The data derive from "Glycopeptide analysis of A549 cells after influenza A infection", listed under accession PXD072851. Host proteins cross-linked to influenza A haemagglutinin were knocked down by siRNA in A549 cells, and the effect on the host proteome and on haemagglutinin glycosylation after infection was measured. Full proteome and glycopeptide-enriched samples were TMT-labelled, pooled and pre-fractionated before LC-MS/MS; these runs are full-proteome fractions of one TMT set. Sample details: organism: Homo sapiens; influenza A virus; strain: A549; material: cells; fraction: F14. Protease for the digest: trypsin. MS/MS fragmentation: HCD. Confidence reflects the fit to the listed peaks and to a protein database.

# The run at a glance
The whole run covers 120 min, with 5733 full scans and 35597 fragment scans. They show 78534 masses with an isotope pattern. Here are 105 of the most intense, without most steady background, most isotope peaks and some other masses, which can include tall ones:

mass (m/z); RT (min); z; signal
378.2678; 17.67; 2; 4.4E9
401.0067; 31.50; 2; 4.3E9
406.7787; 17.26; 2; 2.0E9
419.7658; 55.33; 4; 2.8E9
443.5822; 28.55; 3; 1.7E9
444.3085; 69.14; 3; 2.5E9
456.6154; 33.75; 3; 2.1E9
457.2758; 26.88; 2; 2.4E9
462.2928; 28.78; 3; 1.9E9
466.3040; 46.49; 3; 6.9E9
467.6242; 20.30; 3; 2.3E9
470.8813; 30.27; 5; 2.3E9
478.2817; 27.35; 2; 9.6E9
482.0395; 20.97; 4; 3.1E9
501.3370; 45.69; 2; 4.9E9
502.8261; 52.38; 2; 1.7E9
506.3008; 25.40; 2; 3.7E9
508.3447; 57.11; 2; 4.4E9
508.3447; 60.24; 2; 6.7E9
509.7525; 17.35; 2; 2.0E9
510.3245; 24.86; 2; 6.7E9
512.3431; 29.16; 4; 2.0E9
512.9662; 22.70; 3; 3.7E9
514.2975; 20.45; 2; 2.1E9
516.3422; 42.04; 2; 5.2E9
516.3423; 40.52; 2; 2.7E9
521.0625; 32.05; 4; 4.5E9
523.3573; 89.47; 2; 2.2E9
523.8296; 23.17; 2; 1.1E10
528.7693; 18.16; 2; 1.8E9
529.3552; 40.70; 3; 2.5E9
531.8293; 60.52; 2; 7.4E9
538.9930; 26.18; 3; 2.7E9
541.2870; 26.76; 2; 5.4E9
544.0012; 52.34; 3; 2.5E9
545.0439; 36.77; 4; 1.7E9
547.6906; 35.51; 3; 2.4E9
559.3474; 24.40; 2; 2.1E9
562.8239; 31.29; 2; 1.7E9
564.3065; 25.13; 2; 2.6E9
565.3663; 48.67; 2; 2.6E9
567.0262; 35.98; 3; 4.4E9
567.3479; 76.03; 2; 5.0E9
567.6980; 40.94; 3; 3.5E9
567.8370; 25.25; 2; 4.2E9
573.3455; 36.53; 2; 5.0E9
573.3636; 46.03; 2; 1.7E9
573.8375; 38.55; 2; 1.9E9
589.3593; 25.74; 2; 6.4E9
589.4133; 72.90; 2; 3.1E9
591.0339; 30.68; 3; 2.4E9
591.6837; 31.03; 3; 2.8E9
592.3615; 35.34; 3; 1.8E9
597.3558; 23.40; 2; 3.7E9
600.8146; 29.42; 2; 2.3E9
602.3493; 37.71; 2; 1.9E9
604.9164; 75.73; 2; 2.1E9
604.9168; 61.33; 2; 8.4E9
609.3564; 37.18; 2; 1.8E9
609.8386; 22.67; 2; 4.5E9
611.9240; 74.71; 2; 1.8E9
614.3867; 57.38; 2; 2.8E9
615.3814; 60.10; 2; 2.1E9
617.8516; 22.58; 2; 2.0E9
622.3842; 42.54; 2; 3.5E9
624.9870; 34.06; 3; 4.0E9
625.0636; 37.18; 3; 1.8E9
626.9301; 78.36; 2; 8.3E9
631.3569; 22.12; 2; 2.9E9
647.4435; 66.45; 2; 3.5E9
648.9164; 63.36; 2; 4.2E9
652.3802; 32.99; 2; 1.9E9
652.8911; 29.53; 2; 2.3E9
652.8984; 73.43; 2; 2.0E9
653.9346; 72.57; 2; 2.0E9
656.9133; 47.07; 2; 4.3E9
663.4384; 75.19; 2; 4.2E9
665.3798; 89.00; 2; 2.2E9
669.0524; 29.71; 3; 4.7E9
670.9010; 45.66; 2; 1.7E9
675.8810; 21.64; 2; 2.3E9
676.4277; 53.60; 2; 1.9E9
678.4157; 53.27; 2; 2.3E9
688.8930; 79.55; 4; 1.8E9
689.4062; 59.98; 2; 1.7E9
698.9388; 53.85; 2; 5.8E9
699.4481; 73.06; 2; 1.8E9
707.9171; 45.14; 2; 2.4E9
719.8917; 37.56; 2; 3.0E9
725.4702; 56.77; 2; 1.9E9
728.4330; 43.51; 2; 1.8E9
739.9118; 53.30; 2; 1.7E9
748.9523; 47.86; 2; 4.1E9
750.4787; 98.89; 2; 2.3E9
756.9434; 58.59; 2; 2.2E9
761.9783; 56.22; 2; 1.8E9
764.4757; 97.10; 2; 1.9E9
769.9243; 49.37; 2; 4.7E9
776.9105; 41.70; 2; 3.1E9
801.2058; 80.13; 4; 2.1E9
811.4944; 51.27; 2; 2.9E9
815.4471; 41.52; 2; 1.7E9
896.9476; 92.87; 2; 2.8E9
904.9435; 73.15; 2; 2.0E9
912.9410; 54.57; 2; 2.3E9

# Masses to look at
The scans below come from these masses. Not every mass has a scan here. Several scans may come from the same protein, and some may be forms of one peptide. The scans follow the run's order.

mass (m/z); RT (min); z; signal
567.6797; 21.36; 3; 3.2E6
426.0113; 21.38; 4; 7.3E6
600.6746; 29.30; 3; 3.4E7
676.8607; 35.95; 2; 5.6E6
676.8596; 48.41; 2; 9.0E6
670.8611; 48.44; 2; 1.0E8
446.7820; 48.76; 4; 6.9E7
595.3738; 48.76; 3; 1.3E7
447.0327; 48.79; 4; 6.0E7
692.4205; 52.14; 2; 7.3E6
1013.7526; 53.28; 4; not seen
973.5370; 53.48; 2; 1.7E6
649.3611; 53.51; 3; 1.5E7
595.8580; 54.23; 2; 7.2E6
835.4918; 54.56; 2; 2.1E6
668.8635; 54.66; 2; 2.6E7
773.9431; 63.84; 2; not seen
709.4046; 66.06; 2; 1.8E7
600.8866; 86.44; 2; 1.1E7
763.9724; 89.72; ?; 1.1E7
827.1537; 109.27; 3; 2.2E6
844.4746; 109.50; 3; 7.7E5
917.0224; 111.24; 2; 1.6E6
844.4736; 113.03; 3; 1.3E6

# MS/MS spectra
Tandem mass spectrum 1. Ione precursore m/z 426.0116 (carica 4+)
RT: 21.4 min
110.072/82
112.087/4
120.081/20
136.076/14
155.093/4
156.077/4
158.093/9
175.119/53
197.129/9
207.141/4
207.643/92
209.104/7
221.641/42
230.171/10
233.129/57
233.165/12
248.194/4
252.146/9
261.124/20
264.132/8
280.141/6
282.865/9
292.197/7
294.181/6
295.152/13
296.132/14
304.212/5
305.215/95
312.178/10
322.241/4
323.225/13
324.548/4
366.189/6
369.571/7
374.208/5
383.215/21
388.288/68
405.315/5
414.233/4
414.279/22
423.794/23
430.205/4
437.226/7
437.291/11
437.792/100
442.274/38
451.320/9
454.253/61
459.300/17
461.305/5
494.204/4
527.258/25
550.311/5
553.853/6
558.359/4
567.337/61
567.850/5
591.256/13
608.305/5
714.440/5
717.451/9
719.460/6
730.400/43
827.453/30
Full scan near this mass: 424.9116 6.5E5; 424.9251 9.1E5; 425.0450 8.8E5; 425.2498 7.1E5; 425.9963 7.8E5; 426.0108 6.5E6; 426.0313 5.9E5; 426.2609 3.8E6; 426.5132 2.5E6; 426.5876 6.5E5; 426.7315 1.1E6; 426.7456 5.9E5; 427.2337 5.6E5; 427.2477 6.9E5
Best candidate: [TMTpro]-HK[TMTpro]PYLAAHR
Conf.: 99%
Runners-up: none
Peak annotations: 110.07: immonium H; 112.09: immonium R-NH3; 136.08: immonium Y; 158.09: y1-NH3+; 175.12: y1+; 209.10: AH internal; 221.64: b1++; 233.13: PY-CO internal; 261.12: PY internal; 280.14: AAH internal; 292.20: b2+++; 295.15: y2-NH3+; 305.22: intact tag; 312.18: y2+; 324.55: b3+++; 366.19: y3-NH3+; 374.21: PYL internal; 383.22: y3+; 414.23: y7++; 414.28: a1+; 437.23: y4-NH3+; 437.79: b2++; 442.27: b1+; 454.25: y4+; 550.31: y5-NH3+; 567.34: y5+; 567.85: b4++; 730.40: y6+; 827.45: y7+

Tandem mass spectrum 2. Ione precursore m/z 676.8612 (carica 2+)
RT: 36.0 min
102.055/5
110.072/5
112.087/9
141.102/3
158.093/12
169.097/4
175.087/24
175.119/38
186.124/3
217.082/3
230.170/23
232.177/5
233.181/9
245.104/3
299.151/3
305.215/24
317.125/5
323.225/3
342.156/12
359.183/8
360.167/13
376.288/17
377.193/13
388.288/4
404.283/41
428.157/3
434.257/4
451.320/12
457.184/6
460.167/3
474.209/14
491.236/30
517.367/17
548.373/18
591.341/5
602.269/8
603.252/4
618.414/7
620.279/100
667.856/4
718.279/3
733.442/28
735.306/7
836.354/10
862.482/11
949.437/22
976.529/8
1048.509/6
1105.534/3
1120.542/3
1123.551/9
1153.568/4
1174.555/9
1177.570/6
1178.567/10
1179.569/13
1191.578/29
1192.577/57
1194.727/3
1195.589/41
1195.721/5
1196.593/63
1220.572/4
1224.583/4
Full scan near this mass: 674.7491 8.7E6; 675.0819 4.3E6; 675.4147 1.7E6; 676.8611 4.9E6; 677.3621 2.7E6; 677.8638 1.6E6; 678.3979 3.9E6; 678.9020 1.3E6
Best candidate: [TMTpro]-VITDENW[Oxidation]R
Conf.: 90%
Runners-up: none
Peak annotations: 102.06: immonium E; 112.09: immonium R-NH3; 158.09: y1-NH3+; 175.12: y1+; 217.08: TD internal; 305.22: intact tag; 317.13: NW[Oxidation] internal; 359.18: y2-H2O+; 360.17: y2-NH3+; 376.29: a1+; 377.19: y2+; 404.28: b1+; 460.17: TDEN internal; 474.21: y3-NH3+; 491.24: y3+; 517.37: b2+; 602.27: y4-H2O+; 603.25: y4-NH3+; 618.41: b3+; 620.28: y4+; 667.86: prec-H2O++; 718.28: y5-NH3+; 733.44: b4+; 735.31: y5+; 836.35: y6+; 862.48: b5+; 949.44: y7+; 976.53: b6+

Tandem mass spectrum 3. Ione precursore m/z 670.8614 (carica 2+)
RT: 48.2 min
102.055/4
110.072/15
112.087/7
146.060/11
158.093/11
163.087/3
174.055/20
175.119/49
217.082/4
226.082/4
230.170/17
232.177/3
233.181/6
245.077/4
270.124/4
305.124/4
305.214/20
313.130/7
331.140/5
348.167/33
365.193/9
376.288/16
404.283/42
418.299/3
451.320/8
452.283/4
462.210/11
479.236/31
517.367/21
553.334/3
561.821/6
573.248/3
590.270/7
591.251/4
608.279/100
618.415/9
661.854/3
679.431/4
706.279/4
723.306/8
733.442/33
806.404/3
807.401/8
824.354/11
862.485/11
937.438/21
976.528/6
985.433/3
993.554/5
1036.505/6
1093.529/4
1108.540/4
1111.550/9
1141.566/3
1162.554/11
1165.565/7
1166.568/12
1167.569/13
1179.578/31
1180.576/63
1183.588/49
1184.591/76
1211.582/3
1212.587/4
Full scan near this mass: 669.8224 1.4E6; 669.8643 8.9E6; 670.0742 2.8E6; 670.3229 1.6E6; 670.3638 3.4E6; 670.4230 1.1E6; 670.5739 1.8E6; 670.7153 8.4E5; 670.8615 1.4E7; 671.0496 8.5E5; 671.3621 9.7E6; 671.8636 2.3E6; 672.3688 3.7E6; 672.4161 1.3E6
Compared with scan 2, the neutral mass is about 12.00 Da lighter. The peaks in common include scan 2's b1+, b2+, b3+, b4+, b5+, b6+ and y1+. Moved by the same mass: scan 2's y2+ to 365.19, y3+ to 479.24, y4+ to 608.28, y5+ to 723.31, y6+ to 824.35.
Best candidate: [TMTpro]-VITDENW[Trp->Kynurenin]R
Conf.: 90%
Runners-up: none
Peak annotations: 102.06: immonium E; 112.09: immonium R-NH3; 158.09: y1-NH3+; 175.12: y1+; 217.08: TD internal; 245.08: DE internal; 305.12: NW[Trp->Kynurenin] internal; 305.21: intact tag; 348.17: y2-NH3+; 365.19: y2+; 376.29: a1+; 404.28: b1+; 462.21: y3-NH3+; 479.24: y3+; 517.37: b2+; 590.27: y4-H2O+; 591.25: y4-NH3+; 608.28: y4+; 618.42: b3+; 661.85: prec-H2O++; 706.28: y5-NH3+; 723.31: y5+; 733.44: b4+; 824.35: y6+; 862.49: b5+; 937.44: y7+; 976.53: b6+

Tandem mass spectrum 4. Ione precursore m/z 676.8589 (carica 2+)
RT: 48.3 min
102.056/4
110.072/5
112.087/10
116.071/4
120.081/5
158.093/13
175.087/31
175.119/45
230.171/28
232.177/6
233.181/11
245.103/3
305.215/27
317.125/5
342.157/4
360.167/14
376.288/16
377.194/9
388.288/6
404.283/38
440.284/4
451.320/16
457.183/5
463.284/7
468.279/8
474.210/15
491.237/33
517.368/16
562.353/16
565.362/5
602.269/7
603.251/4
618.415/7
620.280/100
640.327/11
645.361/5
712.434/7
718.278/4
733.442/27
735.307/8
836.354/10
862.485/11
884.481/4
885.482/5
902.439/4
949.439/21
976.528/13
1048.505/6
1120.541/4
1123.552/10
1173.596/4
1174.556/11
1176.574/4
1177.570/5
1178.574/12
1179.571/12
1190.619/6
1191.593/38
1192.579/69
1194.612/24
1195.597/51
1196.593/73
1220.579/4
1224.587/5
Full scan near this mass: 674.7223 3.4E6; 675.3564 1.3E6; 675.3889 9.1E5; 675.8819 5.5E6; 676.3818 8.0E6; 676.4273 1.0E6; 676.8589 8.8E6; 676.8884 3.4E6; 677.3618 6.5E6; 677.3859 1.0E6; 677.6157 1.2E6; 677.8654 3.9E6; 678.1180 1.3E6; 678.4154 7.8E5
The same precursor as scan 2, but 12 min later. The peaks in common include scan 2's b6+, y1+, y2+, y3+, y4+, y5+, y6+ and y7+.
Best candidate: [TMTpro]-VITDENW[Oxidation]R
Conf.: 90%
Runners-up: none
Peak annotations: 102.06: immonium E; 112.09: immonium R-NH3; 158.09: y1-NH3+; 175.12: y1+; 305.22: intact tag; 317.13: NW[Oxidation] internal; 360.17: y2-NH3+; 376.29: a1+; 377.19: y2+; 404.28: b1+; 474.21: y3-NH3+; 491.24: y3+; 517.37: b2+; 602.27: y4-H2O+; 603.25: y4-NH3+; 618.42: b3+; 620.28: y4+; 718.28: y5-NH3+; 733.44: b4+; 735.31: y5+; 836.35: y6+; 862.49: b5+; 949.44: y7+; 976.53: b6+

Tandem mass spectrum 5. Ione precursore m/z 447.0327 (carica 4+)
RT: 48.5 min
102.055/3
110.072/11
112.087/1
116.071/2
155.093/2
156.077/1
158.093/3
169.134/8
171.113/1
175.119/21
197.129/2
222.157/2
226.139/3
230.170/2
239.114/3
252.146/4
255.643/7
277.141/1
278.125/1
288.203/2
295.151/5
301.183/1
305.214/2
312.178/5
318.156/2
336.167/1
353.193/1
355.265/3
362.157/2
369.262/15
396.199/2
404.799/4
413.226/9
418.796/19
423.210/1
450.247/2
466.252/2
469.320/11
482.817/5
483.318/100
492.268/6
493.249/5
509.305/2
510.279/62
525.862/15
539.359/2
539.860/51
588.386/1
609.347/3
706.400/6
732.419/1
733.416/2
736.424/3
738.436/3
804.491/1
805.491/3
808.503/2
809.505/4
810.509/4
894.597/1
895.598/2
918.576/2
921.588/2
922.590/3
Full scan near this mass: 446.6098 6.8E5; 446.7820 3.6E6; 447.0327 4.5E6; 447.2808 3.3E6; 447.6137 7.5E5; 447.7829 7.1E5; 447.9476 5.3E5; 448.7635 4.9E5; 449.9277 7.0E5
Best candidate: [TMTpro]-K[TMTpro]VELPVPTHR picked at isotope +1
Conf.: 99%
Runners-up: none
Peak annotations: 102.06: immonium E; 110.07: immonium H; 112.09: immonium R-NH3; 158.09: y1-NH3+; 169.13: PV-CO internal; 175.12: y1+; 197.13: PV internal; 239.11: TH internal; 255.64: y4++; 295.15: y2-NH3+; 305.21: intact tag; 312.18: y2+; 318.16: PTH-H2O internal; 336.17: PTH internal; 369.26: b1++; 396.20: y3-NH3+; 413.23: y3+; 418.80: b2++; 466.25: y8-NH3++; 483.32: b3++; 492.27: y4-H2O+; 493.25: y4-NH3+; 510.28: y4+; 539.86: b4++; 588.39: b5++; 609.35: y5+; 706.40: y6+

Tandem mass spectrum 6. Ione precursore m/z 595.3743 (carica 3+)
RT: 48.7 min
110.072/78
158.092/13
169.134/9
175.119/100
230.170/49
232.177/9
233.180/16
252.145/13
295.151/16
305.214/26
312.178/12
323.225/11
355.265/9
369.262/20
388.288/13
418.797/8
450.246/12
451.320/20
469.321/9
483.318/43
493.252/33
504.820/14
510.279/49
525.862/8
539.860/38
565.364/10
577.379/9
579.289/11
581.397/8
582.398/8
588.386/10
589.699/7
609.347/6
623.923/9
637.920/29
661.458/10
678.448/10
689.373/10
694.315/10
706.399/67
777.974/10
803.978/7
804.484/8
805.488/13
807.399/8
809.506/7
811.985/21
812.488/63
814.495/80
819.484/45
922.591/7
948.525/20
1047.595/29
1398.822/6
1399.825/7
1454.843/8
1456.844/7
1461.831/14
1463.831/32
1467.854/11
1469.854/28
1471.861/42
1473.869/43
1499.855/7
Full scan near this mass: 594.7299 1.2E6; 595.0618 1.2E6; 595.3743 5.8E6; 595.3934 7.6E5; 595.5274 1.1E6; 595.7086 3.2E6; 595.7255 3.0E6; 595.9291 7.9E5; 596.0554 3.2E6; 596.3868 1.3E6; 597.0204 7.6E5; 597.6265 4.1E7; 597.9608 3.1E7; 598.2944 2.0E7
Best candidate: [TMTpro]-K[TMTpro]VELPVPTHR
Conf.: 99%
Runners-up: none
Peak annotations: 110.07: immonium H; 158.09: y1-NH3+; 175.12: y1+; 295.15: y2-NH3+; 305.21: intact tag; 312.18: y2+; 369.26: b1++; 418.80: b2++; 483.32: b3++; 493.25: y4-NH3+; 510.28: y4+; 539.86: b4++; 588.39: b5++; 589.70: prec-NH3+++; 609.35: y5+; 637.92: b6++; 689.37: y6-NH3+; 706.40: y6+; 819.48: y7+; 948.53: y8+; 1047.60: y9+

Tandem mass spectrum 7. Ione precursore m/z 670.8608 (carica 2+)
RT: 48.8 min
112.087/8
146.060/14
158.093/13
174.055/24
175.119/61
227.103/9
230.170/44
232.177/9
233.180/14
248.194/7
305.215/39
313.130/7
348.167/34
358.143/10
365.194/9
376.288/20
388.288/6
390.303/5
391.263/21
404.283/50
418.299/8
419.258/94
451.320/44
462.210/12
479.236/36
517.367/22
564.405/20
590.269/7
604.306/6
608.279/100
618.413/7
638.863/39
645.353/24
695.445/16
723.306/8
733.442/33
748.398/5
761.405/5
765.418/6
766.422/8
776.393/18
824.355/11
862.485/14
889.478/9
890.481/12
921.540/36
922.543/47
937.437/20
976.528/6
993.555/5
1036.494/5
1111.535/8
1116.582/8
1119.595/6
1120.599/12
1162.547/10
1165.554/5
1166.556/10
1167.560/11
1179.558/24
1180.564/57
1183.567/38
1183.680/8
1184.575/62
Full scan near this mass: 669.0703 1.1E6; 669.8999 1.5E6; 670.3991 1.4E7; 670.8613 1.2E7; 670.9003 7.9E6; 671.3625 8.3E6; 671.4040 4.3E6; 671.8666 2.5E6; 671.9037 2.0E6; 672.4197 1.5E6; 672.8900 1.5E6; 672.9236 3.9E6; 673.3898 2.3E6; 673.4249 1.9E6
The same precursor as scan 3. The peaks in common include that scan's b6+, y1+, y2+, y3+, y4+, y5+, y6+ and y7+.
Best candidate: [TMTpro]-VITDENW[Trp->Kynurenin]R
Conf.: 90%
Runners-up: none
Peak annotations: 112.09: immonium R-NH3; 158.09: y1-NH3+; 175.12: y1+; 305.22: intact tag; 348.17: y2-NH3+; 365.19: y2+; 376.29: a1+; 404.28: b1+; 462.21: y3-NH3+; 479.24: y3+; 517.37: b2+; 590.27: y4-H2O+; 608.28: y4+; 618.41: b3+; 723.31: y5+; 733.44: b4+; 824.36: y6+; 862.49: b5+; 937.44: y7+; 976.53: b6+

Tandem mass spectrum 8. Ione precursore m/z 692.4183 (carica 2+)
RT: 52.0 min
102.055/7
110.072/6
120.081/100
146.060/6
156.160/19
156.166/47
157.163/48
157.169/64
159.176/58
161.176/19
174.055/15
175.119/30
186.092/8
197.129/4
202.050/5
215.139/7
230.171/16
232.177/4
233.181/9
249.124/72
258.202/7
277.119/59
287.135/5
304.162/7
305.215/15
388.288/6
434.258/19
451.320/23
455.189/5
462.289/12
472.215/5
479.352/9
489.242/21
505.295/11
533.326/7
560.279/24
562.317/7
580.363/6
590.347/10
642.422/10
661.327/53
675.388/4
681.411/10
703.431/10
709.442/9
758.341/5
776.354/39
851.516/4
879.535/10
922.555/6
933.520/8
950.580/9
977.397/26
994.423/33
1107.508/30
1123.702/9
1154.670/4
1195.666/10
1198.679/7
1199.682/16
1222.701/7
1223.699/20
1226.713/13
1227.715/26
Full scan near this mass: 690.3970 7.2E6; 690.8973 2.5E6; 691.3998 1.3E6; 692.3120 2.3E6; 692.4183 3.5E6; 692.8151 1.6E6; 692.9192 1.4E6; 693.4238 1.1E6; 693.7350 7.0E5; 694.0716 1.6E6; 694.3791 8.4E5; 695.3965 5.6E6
Best candidate: unknown

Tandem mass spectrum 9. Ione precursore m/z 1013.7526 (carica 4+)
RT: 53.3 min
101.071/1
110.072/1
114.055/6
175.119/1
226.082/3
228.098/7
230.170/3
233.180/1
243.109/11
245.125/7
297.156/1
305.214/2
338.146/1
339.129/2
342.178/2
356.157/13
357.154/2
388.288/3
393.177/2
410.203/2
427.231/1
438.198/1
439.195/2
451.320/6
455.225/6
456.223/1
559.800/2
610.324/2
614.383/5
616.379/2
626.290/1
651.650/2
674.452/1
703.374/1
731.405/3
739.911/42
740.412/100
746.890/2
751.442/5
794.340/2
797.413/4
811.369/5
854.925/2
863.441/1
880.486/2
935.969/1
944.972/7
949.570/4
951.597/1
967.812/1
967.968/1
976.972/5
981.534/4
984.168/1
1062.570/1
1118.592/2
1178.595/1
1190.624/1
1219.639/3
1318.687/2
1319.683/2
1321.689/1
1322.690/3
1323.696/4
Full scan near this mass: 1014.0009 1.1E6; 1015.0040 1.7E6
Best candidate: [Acetyl]-ANQVNGNAVQLK[TMTpro]EEEEPM[Oxidation]DTSSVTHTEHYK[TMTpro]
Conf.: 99%
Runners-up: none
Peak annotations: 101.07: immonium Q; 110.07: immonium H; 114.06: b1+; 228.10: b2+; 243.11: GNA internal; 305.21: intact tag; 338.15: b3-H2O+; 339.13: b3-NH3+; 342.18: NQV internal; 356.16: b3+; 357.15: NGNA internal; 427.23: a4+; 438.20: b4-NH3+; 451.32: y1+; 455.23: b4+; 456.22: NQVN internal; 559.80: y6++; 610.32: y7++; 614.38: y2+; 626.29: b6+; 651.65: y14+++; 674.45: QLK[TMTpro] internal; 703.37: y9++; 746.89: y10++; 751.44: y3+; 794.34: b8-NH3+; 797.41: y11++; 811.37: b8+; 854.93: y12++; 880.49: y4+; 944.97: y14-CH4SO++; 967.81: y19+++; 967.97: y14-H2O++; 976.97: y14++; 981.53: y5+; 1118.59: y6+; 1219.64: y7+

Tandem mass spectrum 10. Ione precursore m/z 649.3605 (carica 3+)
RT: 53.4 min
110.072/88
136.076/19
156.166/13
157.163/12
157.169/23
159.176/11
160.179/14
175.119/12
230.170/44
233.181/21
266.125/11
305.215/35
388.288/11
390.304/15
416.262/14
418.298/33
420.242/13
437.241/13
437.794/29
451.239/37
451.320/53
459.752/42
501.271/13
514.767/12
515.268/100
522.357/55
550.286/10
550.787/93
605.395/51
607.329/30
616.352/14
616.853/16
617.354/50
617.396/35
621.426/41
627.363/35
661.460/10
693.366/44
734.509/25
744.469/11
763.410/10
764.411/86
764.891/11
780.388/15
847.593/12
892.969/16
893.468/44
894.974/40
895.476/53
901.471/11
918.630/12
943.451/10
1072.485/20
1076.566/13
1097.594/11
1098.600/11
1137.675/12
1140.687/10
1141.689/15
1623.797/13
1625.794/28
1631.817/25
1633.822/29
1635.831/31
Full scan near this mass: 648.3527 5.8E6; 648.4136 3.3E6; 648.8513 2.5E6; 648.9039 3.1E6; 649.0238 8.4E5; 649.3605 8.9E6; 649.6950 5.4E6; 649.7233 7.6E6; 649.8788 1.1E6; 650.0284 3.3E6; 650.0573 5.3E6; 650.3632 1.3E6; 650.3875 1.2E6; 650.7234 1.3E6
Best candidate: [TMTpro]-LC[Carbamidomethyl]DSYEIRPGK[TMTpro]
Conf.: 99%
Runners-up: none
Peak annotations: 136.08: immonium Y; 305.22: intact tag; 390.30: a1+; 418.30: b1+; 437.79: y5++; 451.32: y1+; 605.40: y3+; 627.36: y8++; 744.47: y4-NH3+; 764.89: y10++; 780.39: b4+; 943.45: b5+; 1072.49: b6+
Probable second peptide in the scan: [TMTpro]-DTTAAHQALLVAK[TMTpro] (3+), giving 522.36: y2+; 621.43: y3+; 734.51: y4+; 764.41: b5+; 847.59: y5+; 901.47: b6+; 918.63: y6+

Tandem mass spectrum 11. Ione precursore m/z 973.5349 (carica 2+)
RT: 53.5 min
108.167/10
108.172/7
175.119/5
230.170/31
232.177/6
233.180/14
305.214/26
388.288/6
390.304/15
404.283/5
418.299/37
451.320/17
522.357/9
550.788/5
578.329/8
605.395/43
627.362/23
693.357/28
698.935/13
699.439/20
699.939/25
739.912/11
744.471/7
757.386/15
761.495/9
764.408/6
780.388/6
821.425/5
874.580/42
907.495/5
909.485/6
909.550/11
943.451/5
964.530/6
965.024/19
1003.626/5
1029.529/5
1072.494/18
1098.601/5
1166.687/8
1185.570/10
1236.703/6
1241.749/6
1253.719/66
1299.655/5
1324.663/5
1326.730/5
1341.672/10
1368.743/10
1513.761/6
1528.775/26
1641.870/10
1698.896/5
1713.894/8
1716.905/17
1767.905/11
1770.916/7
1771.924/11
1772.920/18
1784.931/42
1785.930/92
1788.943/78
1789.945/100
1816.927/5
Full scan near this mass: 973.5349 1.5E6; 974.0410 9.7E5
Same neutral mass as scan 10, at another charge and at about the same time. The peaks in common include scan 10's b1+, b4+, b5+, b6+, y1+, y3+ and y8++.
Best candidate: [TMTpro]-LC[Carbamidomethyl]DSYEIRPGK[TMTpro]
Conf.: 99%
Runners-up: none
Peak annotations: 305.21: intact tag; 390.30: a1+; 418.30: b1+; 451.32: y1+; 578.33: b2+; 605.40: y3+; 627.36: y8++; 693.36: b3+; 744.47: y4-NH3+; 761.50: y4+; 780.39: b4+; 874.58: y5+; 943.45: b5+; 964.53: prec-H2O++; 965.02: prec-NH3++; 1003.63: y6+; 1072.49: b6+; 1166.69: y7+; 1185.57: b7+; 1253.72: y8+; 1324.66: b8-NH3+; 1341.67: b8+; 1368.74: y9+; 1528.78: y10+

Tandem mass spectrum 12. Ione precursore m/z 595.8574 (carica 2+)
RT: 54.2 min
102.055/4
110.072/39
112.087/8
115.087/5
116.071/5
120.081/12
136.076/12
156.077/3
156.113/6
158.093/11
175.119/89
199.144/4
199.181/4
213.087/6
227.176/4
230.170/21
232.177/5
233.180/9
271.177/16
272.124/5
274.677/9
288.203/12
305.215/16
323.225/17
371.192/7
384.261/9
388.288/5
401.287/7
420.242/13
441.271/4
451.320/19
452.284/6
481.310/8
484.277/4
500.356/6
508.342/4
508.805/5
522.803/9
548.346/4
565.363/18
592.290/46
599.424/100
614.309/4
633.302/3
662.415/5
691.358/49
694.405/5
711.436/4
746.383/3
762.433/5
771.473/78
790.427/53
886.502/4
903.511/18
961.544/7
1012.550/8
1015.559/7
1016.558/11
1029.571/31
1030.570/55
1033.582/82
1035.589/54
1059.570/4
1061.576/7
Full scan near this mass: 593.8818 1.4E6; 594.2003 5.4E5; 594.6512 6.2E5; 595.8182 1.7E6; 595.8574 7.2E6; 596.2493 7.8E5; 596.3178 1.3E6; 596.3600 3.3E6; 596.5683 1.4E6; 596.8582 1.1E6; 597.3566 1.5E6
Best candidate: [TMTpro]-DGDVVILR
Conf.: 99%
Runners-up: none
Peak annotations: 112.09: immonium R-NH3; 158.09: y1-NH3+; 175.12: y1+; 199.14: VV internal; 199.18: IL-CO internal; 227.18: IL internal; 271.18: y2-NH3+; 272.12: GDV internal; 288.20: y2+; 305.22: intact tag; 371.19: GDVV internal; 384.26: y3-NH3+; 401.29: y3+; 420.24: b1+; 500.36: y4+; 592.29: b3+; 599.42: y5+; 691.36: b4+; 762.43: a5+; 771.47: y7+; 790.43: b5+; 903.51: b6+

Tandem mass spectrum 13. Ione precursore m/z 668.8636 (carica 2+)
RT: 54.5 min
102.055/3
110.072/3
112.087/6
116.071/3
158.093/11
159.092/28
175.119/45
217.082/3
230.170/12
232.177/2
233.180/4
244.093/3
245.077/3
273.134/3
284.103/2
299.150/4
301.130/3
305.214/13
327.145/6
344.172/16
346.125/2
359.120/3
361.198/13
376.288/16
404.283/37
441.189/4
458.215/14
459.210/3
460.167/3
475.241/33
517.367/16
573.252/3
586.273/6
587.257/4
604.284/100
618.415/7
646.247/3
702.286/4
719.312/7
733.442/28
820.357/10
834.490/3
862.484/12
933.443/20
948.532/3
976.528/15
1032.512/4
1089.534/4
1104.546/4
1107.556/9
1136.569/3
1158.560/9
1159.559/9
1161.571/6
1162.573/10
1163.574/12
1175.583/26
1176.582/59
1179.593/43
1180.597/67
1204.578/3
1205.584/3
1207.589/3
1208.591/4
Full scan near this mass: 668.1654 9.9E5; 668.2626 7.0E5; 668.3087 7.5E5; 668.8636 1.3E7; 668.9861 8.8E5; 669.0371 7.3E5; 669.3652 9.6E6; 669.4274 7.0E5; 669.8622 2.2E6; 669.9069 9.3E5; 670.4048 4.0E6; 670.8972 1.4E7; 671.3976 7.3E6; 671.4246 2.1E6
Relative to scan 7, the neutral mass is about 3.99 Da lighter. Recurring here: that scan's b1+, b2+, b3+, b4+, b5+, b6+ and y1+. Moved by the same mass: scan 7's y2+ to 361.20, y3+ to 475.24, y4+ to 604.28, y5+ to 719.31, y6+ to 820.36.
Best candidate: [TMTpro]-VITDENWR
Conf.: 99%
Runners-up: none
Peak annotations: 102.06: immonium E; 112.09: immonium R-NH3; 158.09: y1-NH3+; 159.09: immonium W; 175.12: y1+; 217.08: TD internal; 244.09: EN internal; 245.08: DE internal; 273.13: NW-CO internal; 301.13: NW internal; 305.21: intact tag; 344.17: y2-NH3+; 346.13: TDE internal; 359.12: DEN internal; 361.20: y2+; 376.29: a1+; 404.28: b1+; 458.22: y3-NH3+; 459.21: ITDE internal; 460.17: TDEN internal; 475.24: y3+; 517.37: b2+; 586.27: y4-H2O+; 587.26: y4-NH3+; 604.28: y4+; 618.42: b3+; 702.29: y5-NH3+; 719.31: y5+; 733.44: b4+; 820.36: y6+; 834.49: a5+; 862.48: b5+; 933.44: y7+; 948.53: a6+; 976.53: b6+

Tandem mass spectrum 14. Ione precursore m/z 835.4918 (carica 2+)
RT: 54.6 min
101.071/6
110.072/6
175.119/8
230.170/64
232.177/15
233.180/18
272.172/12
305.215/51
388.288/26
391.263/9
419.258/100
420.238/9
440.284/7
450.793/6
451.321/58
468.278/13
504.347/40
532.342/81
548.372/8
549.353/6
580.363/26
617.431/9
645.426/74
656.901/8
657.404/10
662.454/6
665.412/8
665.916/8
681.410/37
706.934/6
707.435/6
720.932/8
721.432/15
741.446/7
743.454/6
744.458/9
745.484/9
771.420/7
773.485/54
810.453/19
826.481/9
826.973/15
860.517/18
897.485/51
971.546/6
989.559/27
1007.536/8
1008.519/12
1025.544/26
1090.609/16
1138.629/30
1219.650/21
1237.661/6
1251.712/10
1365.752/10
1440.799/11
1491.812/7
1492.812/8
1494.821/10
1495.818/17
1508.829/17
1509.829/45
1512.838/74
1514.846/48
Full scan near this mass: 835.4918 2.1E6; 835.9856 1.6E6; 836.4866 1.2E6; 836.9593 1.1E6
Best candidate: [TMTpro]-NILQSETEK[TMTpro]
Conf.: 90%
Runners-up: none
Peak annotations: 101.07: immonium Q; 305.22: intact tag; 391.26: a1+; 419.26: b1+; 451.32: y1+; 504.35: a2+; 532.34: b2+; 580.36: y2+; 617.43: a3+; 645.43: b3+; 681.41: y3+; 773.49: b4+; 810.45: y4+; 826.48: prec-H2O++; 826.97: prec-NH3++; 860.52: b5+; 897.49: y5+; 971.55: b6-H2O+; 989.56: b6+; 1007.54: y6-H2O+; 1008.52: y6-NH3+; 1025.54: y6+; 1090.61: b7+; 1138.63: y7+; 1219.65: b8+; 1251.71: y8+

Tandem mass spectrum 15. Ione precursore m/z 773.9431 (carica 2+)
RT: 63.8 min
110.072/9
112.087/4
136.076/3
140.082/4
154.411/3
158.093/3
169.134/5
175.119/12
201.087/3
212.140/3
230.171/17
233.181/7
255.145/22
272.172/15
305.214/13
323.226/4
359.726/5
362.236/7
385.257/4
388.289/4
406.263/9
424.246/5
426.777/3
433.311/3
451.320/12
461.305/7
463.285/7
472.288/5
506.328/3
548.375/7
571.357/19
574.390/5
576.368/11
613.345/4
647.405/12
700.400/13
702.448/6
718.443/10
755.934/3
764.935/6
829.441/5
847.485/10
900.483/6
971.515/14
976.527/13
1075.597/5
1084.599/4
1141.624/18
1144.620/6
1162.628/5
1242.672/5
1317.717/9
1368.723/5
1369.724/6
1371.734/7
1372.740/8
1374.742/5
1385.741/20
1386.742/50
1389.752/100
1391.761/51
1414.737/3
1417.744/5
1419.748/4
Best candidate: [TMTpro]-TGIAAEEVSLPR
Conf.: 99%
Runners-up: none
Peak annotations: 112.09: immonium R-NH3; 158.09: y1-NH3+; 175.12: y1+; 255.15: y2-NH3+; 272.17: y2+; 305.21: intact tag; 385.26: y3+; 406.26: b1+; 463.29: b2+; 472.29: y4+; 548.38: a3+; 571.36: y5+; 576.37: b3+; 647.41: b4+; 700.40: y6+; 718.44: b5+; 764.94: prec-H2O++; 829.44: y7+; 847.49: b6+; 900.48: y8+; 971.52: y9+; 976.53: b7+; 1075.60: b8+; 1084.60: y10+; 1141.62: y11+; 1144.62: b9-H2O+; 1162.63: b9+

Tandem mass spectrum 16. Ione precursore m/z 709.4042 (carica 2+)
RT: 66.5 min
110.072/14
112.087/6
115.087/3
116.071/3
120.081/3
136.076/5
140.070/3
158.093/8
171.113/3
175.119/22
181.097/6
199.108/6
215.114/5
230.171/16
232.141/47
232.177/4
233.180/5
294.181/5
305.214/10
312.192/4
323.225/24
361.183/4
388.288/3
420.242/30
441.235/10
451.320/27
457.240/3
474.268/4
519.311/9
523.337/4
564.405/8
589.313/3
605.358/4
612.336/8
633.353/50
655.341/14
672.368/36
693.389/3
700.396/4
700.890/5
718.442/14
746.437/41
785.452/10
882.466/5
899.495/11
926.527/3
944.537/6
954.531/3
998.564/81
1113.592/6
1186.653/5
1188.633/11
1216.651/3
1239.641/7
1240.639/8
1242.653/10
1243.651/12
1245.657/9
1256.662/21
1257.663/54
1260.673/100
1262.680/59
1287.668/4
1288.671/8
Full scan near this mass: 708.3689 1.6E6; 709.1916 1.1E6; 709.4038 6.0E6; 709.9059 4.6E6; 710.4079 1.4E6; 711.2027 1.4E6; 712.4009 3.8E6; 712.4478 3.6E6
Best candidate: [TMTpro]-DVNIPTLEGR
Conf.: 99%
Runners-up: none
Peak annotations: 112.09: immonium R-NH3; 158.09: y1-NH3+; 171.11: PT-CO internal; 175.12: y1+; 181.10: PT-H2O internal; 199.11: PT internal; 215.11: y2-NH3+; 232.14: y2+; 294.18: IPT-H2O internal; 305.21: intact tag; 312.19: IPT internal; 361.18: y3+; 420.24: b1+; 441.24: PTLE internal; 457.24: y4-NH3+; 474.27: y4+; 519.31: b2+; 605.36: a3+; 633.35: b3+; 655.34: y6-NH3+; 672.37: y6+; 700.40: prec-H2O++; 700.89: prec-NH3++; 718.44: a4+; 746.44: b4+; 785.45: y7+; 882.47: y8-NH3+; 899.50: y8+; 926.53: b6-H2O+; 944.54: b6+; 998.56: y9+

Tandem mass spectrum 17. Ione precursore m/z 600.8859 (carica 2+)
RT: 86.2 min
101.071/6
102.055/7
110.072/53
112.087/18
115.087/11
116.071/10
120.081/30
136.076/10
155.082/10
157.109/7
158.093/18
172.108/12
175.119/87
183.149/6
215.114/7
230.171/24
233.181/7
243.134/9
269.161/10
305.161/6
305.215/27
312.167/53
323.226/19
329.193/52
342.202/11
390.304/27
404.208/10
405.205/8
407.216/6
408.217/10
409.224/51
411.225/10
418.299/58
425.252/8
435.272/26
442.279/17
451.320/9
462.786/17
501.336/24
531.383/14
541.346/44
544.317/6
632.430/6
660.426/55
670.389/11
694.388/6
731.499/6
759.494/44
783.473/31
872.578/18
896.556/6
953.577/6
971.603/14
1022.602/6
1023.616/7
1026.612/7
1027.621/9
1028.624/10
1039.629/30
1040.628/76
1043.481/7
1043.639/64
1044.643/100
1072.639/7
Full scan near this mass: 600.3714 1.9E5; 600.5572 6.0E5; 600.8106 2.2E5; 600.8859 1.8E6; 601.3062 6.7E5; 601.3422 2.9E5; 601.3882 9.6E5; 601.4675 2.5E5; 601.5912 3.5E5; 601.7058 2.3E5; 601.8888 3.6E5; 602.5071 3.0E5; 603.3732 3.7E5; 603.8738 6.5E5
Best candidate: [TMTpro]-ILEVLPGR
Conf.: 99%
Runners-up: none
Peak annotations: 102.06: immonium E; 112.09: immonium R-NH3; 157.11: y1-H2O+; 158.09: y1-NH3+; 175.12: y1+; 215.11: y2-NH3+; 305.22: intact tag; 312.17: y3-NH3+; 329.19: y3+; 342.20: LEV internal; 390.30: a1+; 418.30: b1+; 425.25: y4-NH3+; 442.28: y4+; 531.38: b2+; 541.35: y5+; 632.43: a3+; 660.43: b3+; 670.39: y6+; 731.50: a4+; 759.49: b4+; 783.47: y7+; 872.58: b5+

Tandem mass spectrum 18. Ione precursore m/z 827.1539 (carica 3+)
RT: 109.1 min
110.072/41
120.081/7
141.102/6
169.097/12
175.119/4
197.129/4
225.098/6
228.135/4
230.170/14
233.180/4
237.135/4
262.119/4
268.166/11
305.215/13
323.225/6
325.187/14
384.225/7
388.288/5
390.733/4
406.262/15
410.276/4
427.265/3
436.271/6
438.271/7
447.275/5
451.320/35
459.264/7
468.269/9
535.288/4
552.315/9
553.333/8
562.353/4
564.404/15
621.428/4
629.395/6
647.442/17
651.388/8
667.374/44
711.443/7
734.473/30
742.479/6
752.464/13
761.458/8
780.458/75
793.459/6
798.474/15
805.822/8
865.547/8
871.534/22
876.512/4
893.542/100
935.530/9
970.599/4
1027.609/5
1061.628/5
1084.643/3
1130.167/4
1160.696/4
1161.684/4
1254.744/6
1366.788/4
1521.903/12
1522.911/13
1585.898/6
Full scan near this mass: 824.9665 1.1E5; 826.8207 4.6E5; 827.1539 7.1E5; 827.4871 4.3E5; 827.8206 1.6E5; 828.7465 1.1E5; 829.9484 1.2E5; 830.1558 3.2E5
Best candidate: [TMTpro]-TFNLIPAVGLNVHSM[Oxidation]LK[TMTpro] picked at isotope +1
Conf.: 99%
Runners-up: none
Peak annotations: 110.07: immonium H; 120.08: immonium F; 141.10: PA-CO internal; 169.10: PA internal; 225.10: HS internal; 228.14: NL internal; 237.14: VH internal; 262.12: FN internal; 268.17: PAV internal; 305.22: intact tag; 325.19: PAVG internal; 384.23: VGLN internal; 390.73: y4-H2O++; 406.26: b1+; 436.27: y5-CH4SO++; 438.27: NLIP internal; 451.32: y1+; 459.26: y5-H2O++; 468.27: y5++; 552.32: PAVGLN internal; 553.33: b2+; 564.40: y2+; 647.44: y3-CH4SO+; 667.37: b3+; 711.44: y3+; 734.47: y4-CH4SO+; 752.46: a4+; 761.46: y12-CH4SO++; 780.46: b4+; 793.46: y12++; 798.47: y4+; 865.55: a5+; 871.53: y5-CH4SO+; 876.51: b5-NH3+; 893.54: b5+; 935.53: y5+; 970.60: y6-CH4SO+; 1061.63: b7+; 1084.64: y7-CH4SO+; 1160.70: b8+; 1254.74: y9-CH4SO+; 1521.90: y12-CH4SO+; 1522.91: y12-CH4SO+ M+1; 1585.90: y12+

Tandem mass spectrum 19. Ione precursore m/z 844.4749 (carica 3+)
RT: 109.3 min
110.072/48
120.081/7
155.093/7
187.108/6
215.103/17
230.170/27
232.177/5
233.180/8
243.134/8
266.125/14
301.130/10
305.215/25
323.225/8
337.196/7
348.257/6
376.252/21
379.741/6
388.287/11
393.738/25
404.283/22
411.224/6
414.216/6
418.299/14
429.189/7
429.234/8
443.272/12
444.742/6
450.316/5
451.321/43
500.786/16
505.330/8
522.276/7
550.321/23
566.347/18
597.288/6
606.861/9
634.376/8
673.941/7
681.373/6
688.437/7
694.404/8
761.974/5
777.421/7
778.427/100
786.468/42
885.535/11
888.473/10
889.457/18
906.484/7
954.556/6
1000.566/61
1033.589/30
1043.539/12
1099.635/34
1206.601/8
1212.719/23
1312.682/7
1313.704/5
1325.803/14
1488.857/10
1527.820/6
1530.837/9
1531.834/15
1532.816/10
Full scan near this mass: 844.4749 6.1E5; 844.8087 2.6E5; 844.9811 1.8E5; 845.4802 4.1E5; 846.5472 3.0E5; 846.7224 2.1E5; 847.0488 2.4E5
Best candidate: [TMTpro]-VTE[Dehydrated]GLVDVILYHQPDDK[TMTpro]
Conf.: 65%
Runners-up: anything else 35%
Peak annotations: 110.07: immonium H; 187.11: VD-CO internal; 215.10: VD internal; 266.13: HQ internal; 301.13: YH internal; 305.22: intact tag; 404.28: b1+; 414.22: LYH internal; 429.19: YHQ internal; 444.74: y5-H2O++; 451.32: y1+; 505.33: b2+; 522.28: y6++; 566.35: y2+; 681.37: y3+; 778.43: y4+; 786.47: b5+; 885.54: b6+; 888.47: y5-H2O+; 889.46: y5-NH3+; 906.48: y5+; 1000.57: b7+; 1043.54: y6+; 1099.64: b8+; 1206.60: y7+; 1212.72: b9+; 1325.80: b10+; 1488.86: b11+; 1531.83: y10+

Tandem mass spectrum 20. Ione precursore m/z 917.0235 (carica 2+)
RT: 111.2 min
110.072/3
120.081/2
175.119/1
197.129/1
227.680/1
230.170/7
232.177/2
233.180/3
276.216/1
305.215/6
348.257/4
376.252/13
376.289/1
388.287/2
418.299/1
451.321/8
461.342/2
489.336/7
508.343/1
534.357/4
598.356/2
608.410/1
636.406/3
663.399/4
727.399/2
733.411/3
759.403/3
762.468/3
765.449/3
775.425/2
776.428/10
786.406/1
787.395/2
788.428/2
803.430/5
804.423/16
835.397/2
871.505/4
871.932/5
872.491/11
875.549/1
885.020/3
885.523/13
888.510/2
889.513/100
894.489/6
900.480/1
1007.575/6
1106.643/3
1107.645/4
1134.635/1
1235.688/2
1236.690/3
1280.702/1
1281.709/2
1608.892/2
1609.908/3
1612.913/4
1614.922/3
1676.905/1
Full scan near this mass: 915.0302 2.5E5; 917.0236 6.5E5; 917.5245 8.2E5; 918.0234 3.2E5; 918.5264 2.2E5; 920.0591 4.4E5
Best candidate: [TMTpro]-AIFEELVEM[Oxidation]K[TMTpro]
Conf.: 99%
Runners-up: none
Peak annotations: 120.08: immonium F; 305.22: intact tag; 348.26: a1+; 376.25: b1+; 451.32: y1+; 461.34: a2+; 489.34: b2+; 534.36: y2-CH4SO+; 598.36: y2+; 608.41: a3+; 636.41: b3+; 663.40: y3-CH4SO+; 727.40: y3+; 762.47: y4-CH4SO+; 765.45: b4+; 875.55: y5-CH4SO+; 885.02: prec-CH4SO++; 894.49: b5+; 1007.58: b6+; 1106.64: b7+; 1235.69: b8+; 1236.69: b8+ M+1; 1280.70: y8-CH4SO+; 1281.71: y8-CH4SO+ M+1

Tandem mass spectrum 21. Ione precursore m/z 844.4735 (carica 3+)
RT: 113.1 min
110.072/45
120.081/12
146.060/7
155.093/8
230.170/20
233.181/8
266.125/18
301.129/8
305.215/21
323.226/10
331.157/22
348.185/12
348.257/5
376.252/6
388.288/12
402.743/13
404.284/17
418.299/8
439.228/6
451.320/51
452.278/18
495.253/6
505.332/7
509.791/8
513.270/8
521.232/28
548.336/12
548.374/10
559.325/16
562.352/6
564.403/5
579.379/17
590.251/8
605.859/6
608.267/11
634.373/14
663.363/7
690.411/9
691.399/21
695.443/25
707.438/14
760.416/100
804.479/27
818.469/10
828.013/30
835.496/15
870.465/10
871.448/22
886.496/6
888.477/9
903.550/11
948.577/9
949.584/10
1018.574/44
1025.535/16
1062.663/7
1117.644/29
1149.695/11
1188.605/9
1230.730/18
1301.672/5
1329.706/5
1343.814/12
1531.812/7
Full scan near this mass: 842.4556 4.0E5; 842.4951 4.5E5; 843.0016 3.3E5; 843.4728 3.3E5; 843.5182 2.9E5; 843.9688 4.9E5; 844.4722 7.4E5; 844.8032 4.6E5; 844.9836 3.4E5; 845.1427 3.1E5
Best candidate: [TMTpro]-VTEGLVDVILYHQPDD[Dehydrated]K[TMTpro]
Conf.: 80%
Runners-up: [TMTpro]-VTEGLVDVILYHQPD[Dehydrated]DK[TMTpro] 10%
Same sequence; the site is what is uncertain.
Peak annotations, assuming the first: 110.07: immonium H; 266.13: HQ internal; 301.13: YH internal; 305.22: intact tag; 404.28: b1+; 451.32: y1+; 505.33: b2+; 513.27: y6++; 548.34: y2+; 634.37: b3+; 663.36: y3+; 691.40: b4+; 760.42: y4+; 804.48: b5+; 870.47: y5-H2O+; 871.45: y5-NH3+; 886.50: b13++; 888.48: y5+; 903.55: b6+; 1018.57: b7+; 1025.54: y6+; 1117.64: b8+; 1188.61: y7+; 1230.73: b9+; 1301.67: y8+; 1343.81: b10+

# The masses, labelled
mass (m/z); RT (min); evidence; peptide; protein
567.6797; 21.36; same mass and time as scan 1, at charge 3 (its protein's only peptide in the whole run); [TMTpro]-HK[TMTpro]PYLAAHR; REPIN1 (rests on one peptide)
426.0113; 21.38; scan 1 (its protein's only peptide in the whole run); [TMTpro]-HK[TMTpro]PYLAAHR; REPIN1 (rests on one peptide)
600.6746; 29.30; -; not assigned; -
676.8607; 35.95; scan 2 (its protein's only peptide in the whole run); [TMTpro]-VITDENW[Oxidation]R; TMX1 (rests on one peptide)
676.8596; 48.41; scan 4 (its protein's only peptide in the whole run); [TMTpro]-VITDENW[Oxidation]R; TMX1 (rests on one peptide)
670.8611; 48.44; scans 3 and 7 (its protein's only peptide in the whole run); [TMTpro]-VITDENW[Trp->Kynurenin]R; TMX1 (rests on one peptide)
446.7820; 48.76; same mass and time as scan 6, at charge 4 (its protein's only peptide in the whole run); [TMTpro]-K[TMTpro]VELPVPTHR; MRPL4 (rests on one peptide)
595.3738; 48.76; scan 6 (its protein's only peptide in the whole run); [TMTpro]-K[TMTpro]VELPVPTHR; MRPL4 (rests on one peptide)
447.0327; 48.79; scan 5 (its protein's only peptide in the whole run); [TMTpro]-K[TMTpro]VELPVPTHR picked at isotope +1; MRPL4 (rests on one peptide)
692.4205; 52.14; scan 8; not assigned; -
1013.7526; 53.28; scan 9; [Acetyl]-ANQVNGNAVQLK[TMTpro]EEEEPM[Oxidation]DTSSVTHTEHYK[TMTpro]; HNRNPR
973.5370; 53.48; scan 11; [TMTpro]-LC[Carbamidomethyl]DSYEIRPGK[TMTpro]; HNRNPR
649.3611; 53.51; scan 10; [TMTpro]-LC[Carbamidomethyl]DSYEIRPGK[TMTpro]; HNRNPR
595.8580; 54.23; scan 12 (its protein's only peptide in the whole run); [TMTpro]-DGDVVILR; DDI2 (rests on one peptide)
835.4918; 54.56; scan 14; [TMTpro]-NILQSETEK[TMTpro]; DLGAP5
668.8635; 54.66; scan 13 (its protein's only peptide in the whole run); [TMTpro]-VITDENWR; TMX1 (rests on one peptide)
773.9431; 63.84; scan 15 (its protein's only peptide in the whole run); [TMTpro]-TGIAAEEVSLPR; IRS1 (rests on one peptide)
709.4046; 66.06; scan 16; [TMTpro]-DVNIPTLEGR; DLGAP5
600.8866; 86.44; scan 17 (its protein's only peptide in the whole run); [TMTpro]-ILEVLPGR; MRM2 (rests on one peptide)
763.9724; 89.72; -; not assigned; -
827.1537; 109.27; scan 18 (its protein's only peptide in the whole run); [TMTpro]-TFNLIPAVGLNVHSM[Oxidation]LK[TMTpro] picked at isotope +1; MRPL4 (rests on one peptide)
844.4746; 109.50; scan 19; [TMTpro]-VTE[Dehydrated]GLVDVILYHQPDDK[TMTpro] (uncertain); HNRNPR, if the peptide is right
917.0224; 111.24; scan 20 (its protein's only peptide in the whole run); [TMTpro]-AIFEELVEM[Oxidation]K[TMTpro]; ASPM (rests on one peptide)
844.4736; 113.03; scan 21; [TMTpro]-VTEGLVDVILYHQPDD[Dehydrated]K[TMTpro] (site uncertain); HNRNPR

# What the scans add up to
- Scans 5, 6 and 18: 2 peptides of Large ribosomal subunit protein uL4m (MRPL4, Q9BYD3). These scans cover residues 50-59 and 239-255 of its 311 residues.
- Scans 9, 10, 11 and 21: 3 peptides of Heterogeneous nuclear ribonucleoprotein R (HNRNPR, O43390). These scans cover residues 2-31, 225-235 and 269-285 of its 633 residues. Scan 19 may belong here too.
- Scans 14 and 16: 2 peptides of Disks large-associated protein 5 (DLGAP5, Q15398). These scans cover residues 49-58 and 435-443 of its 846 residues.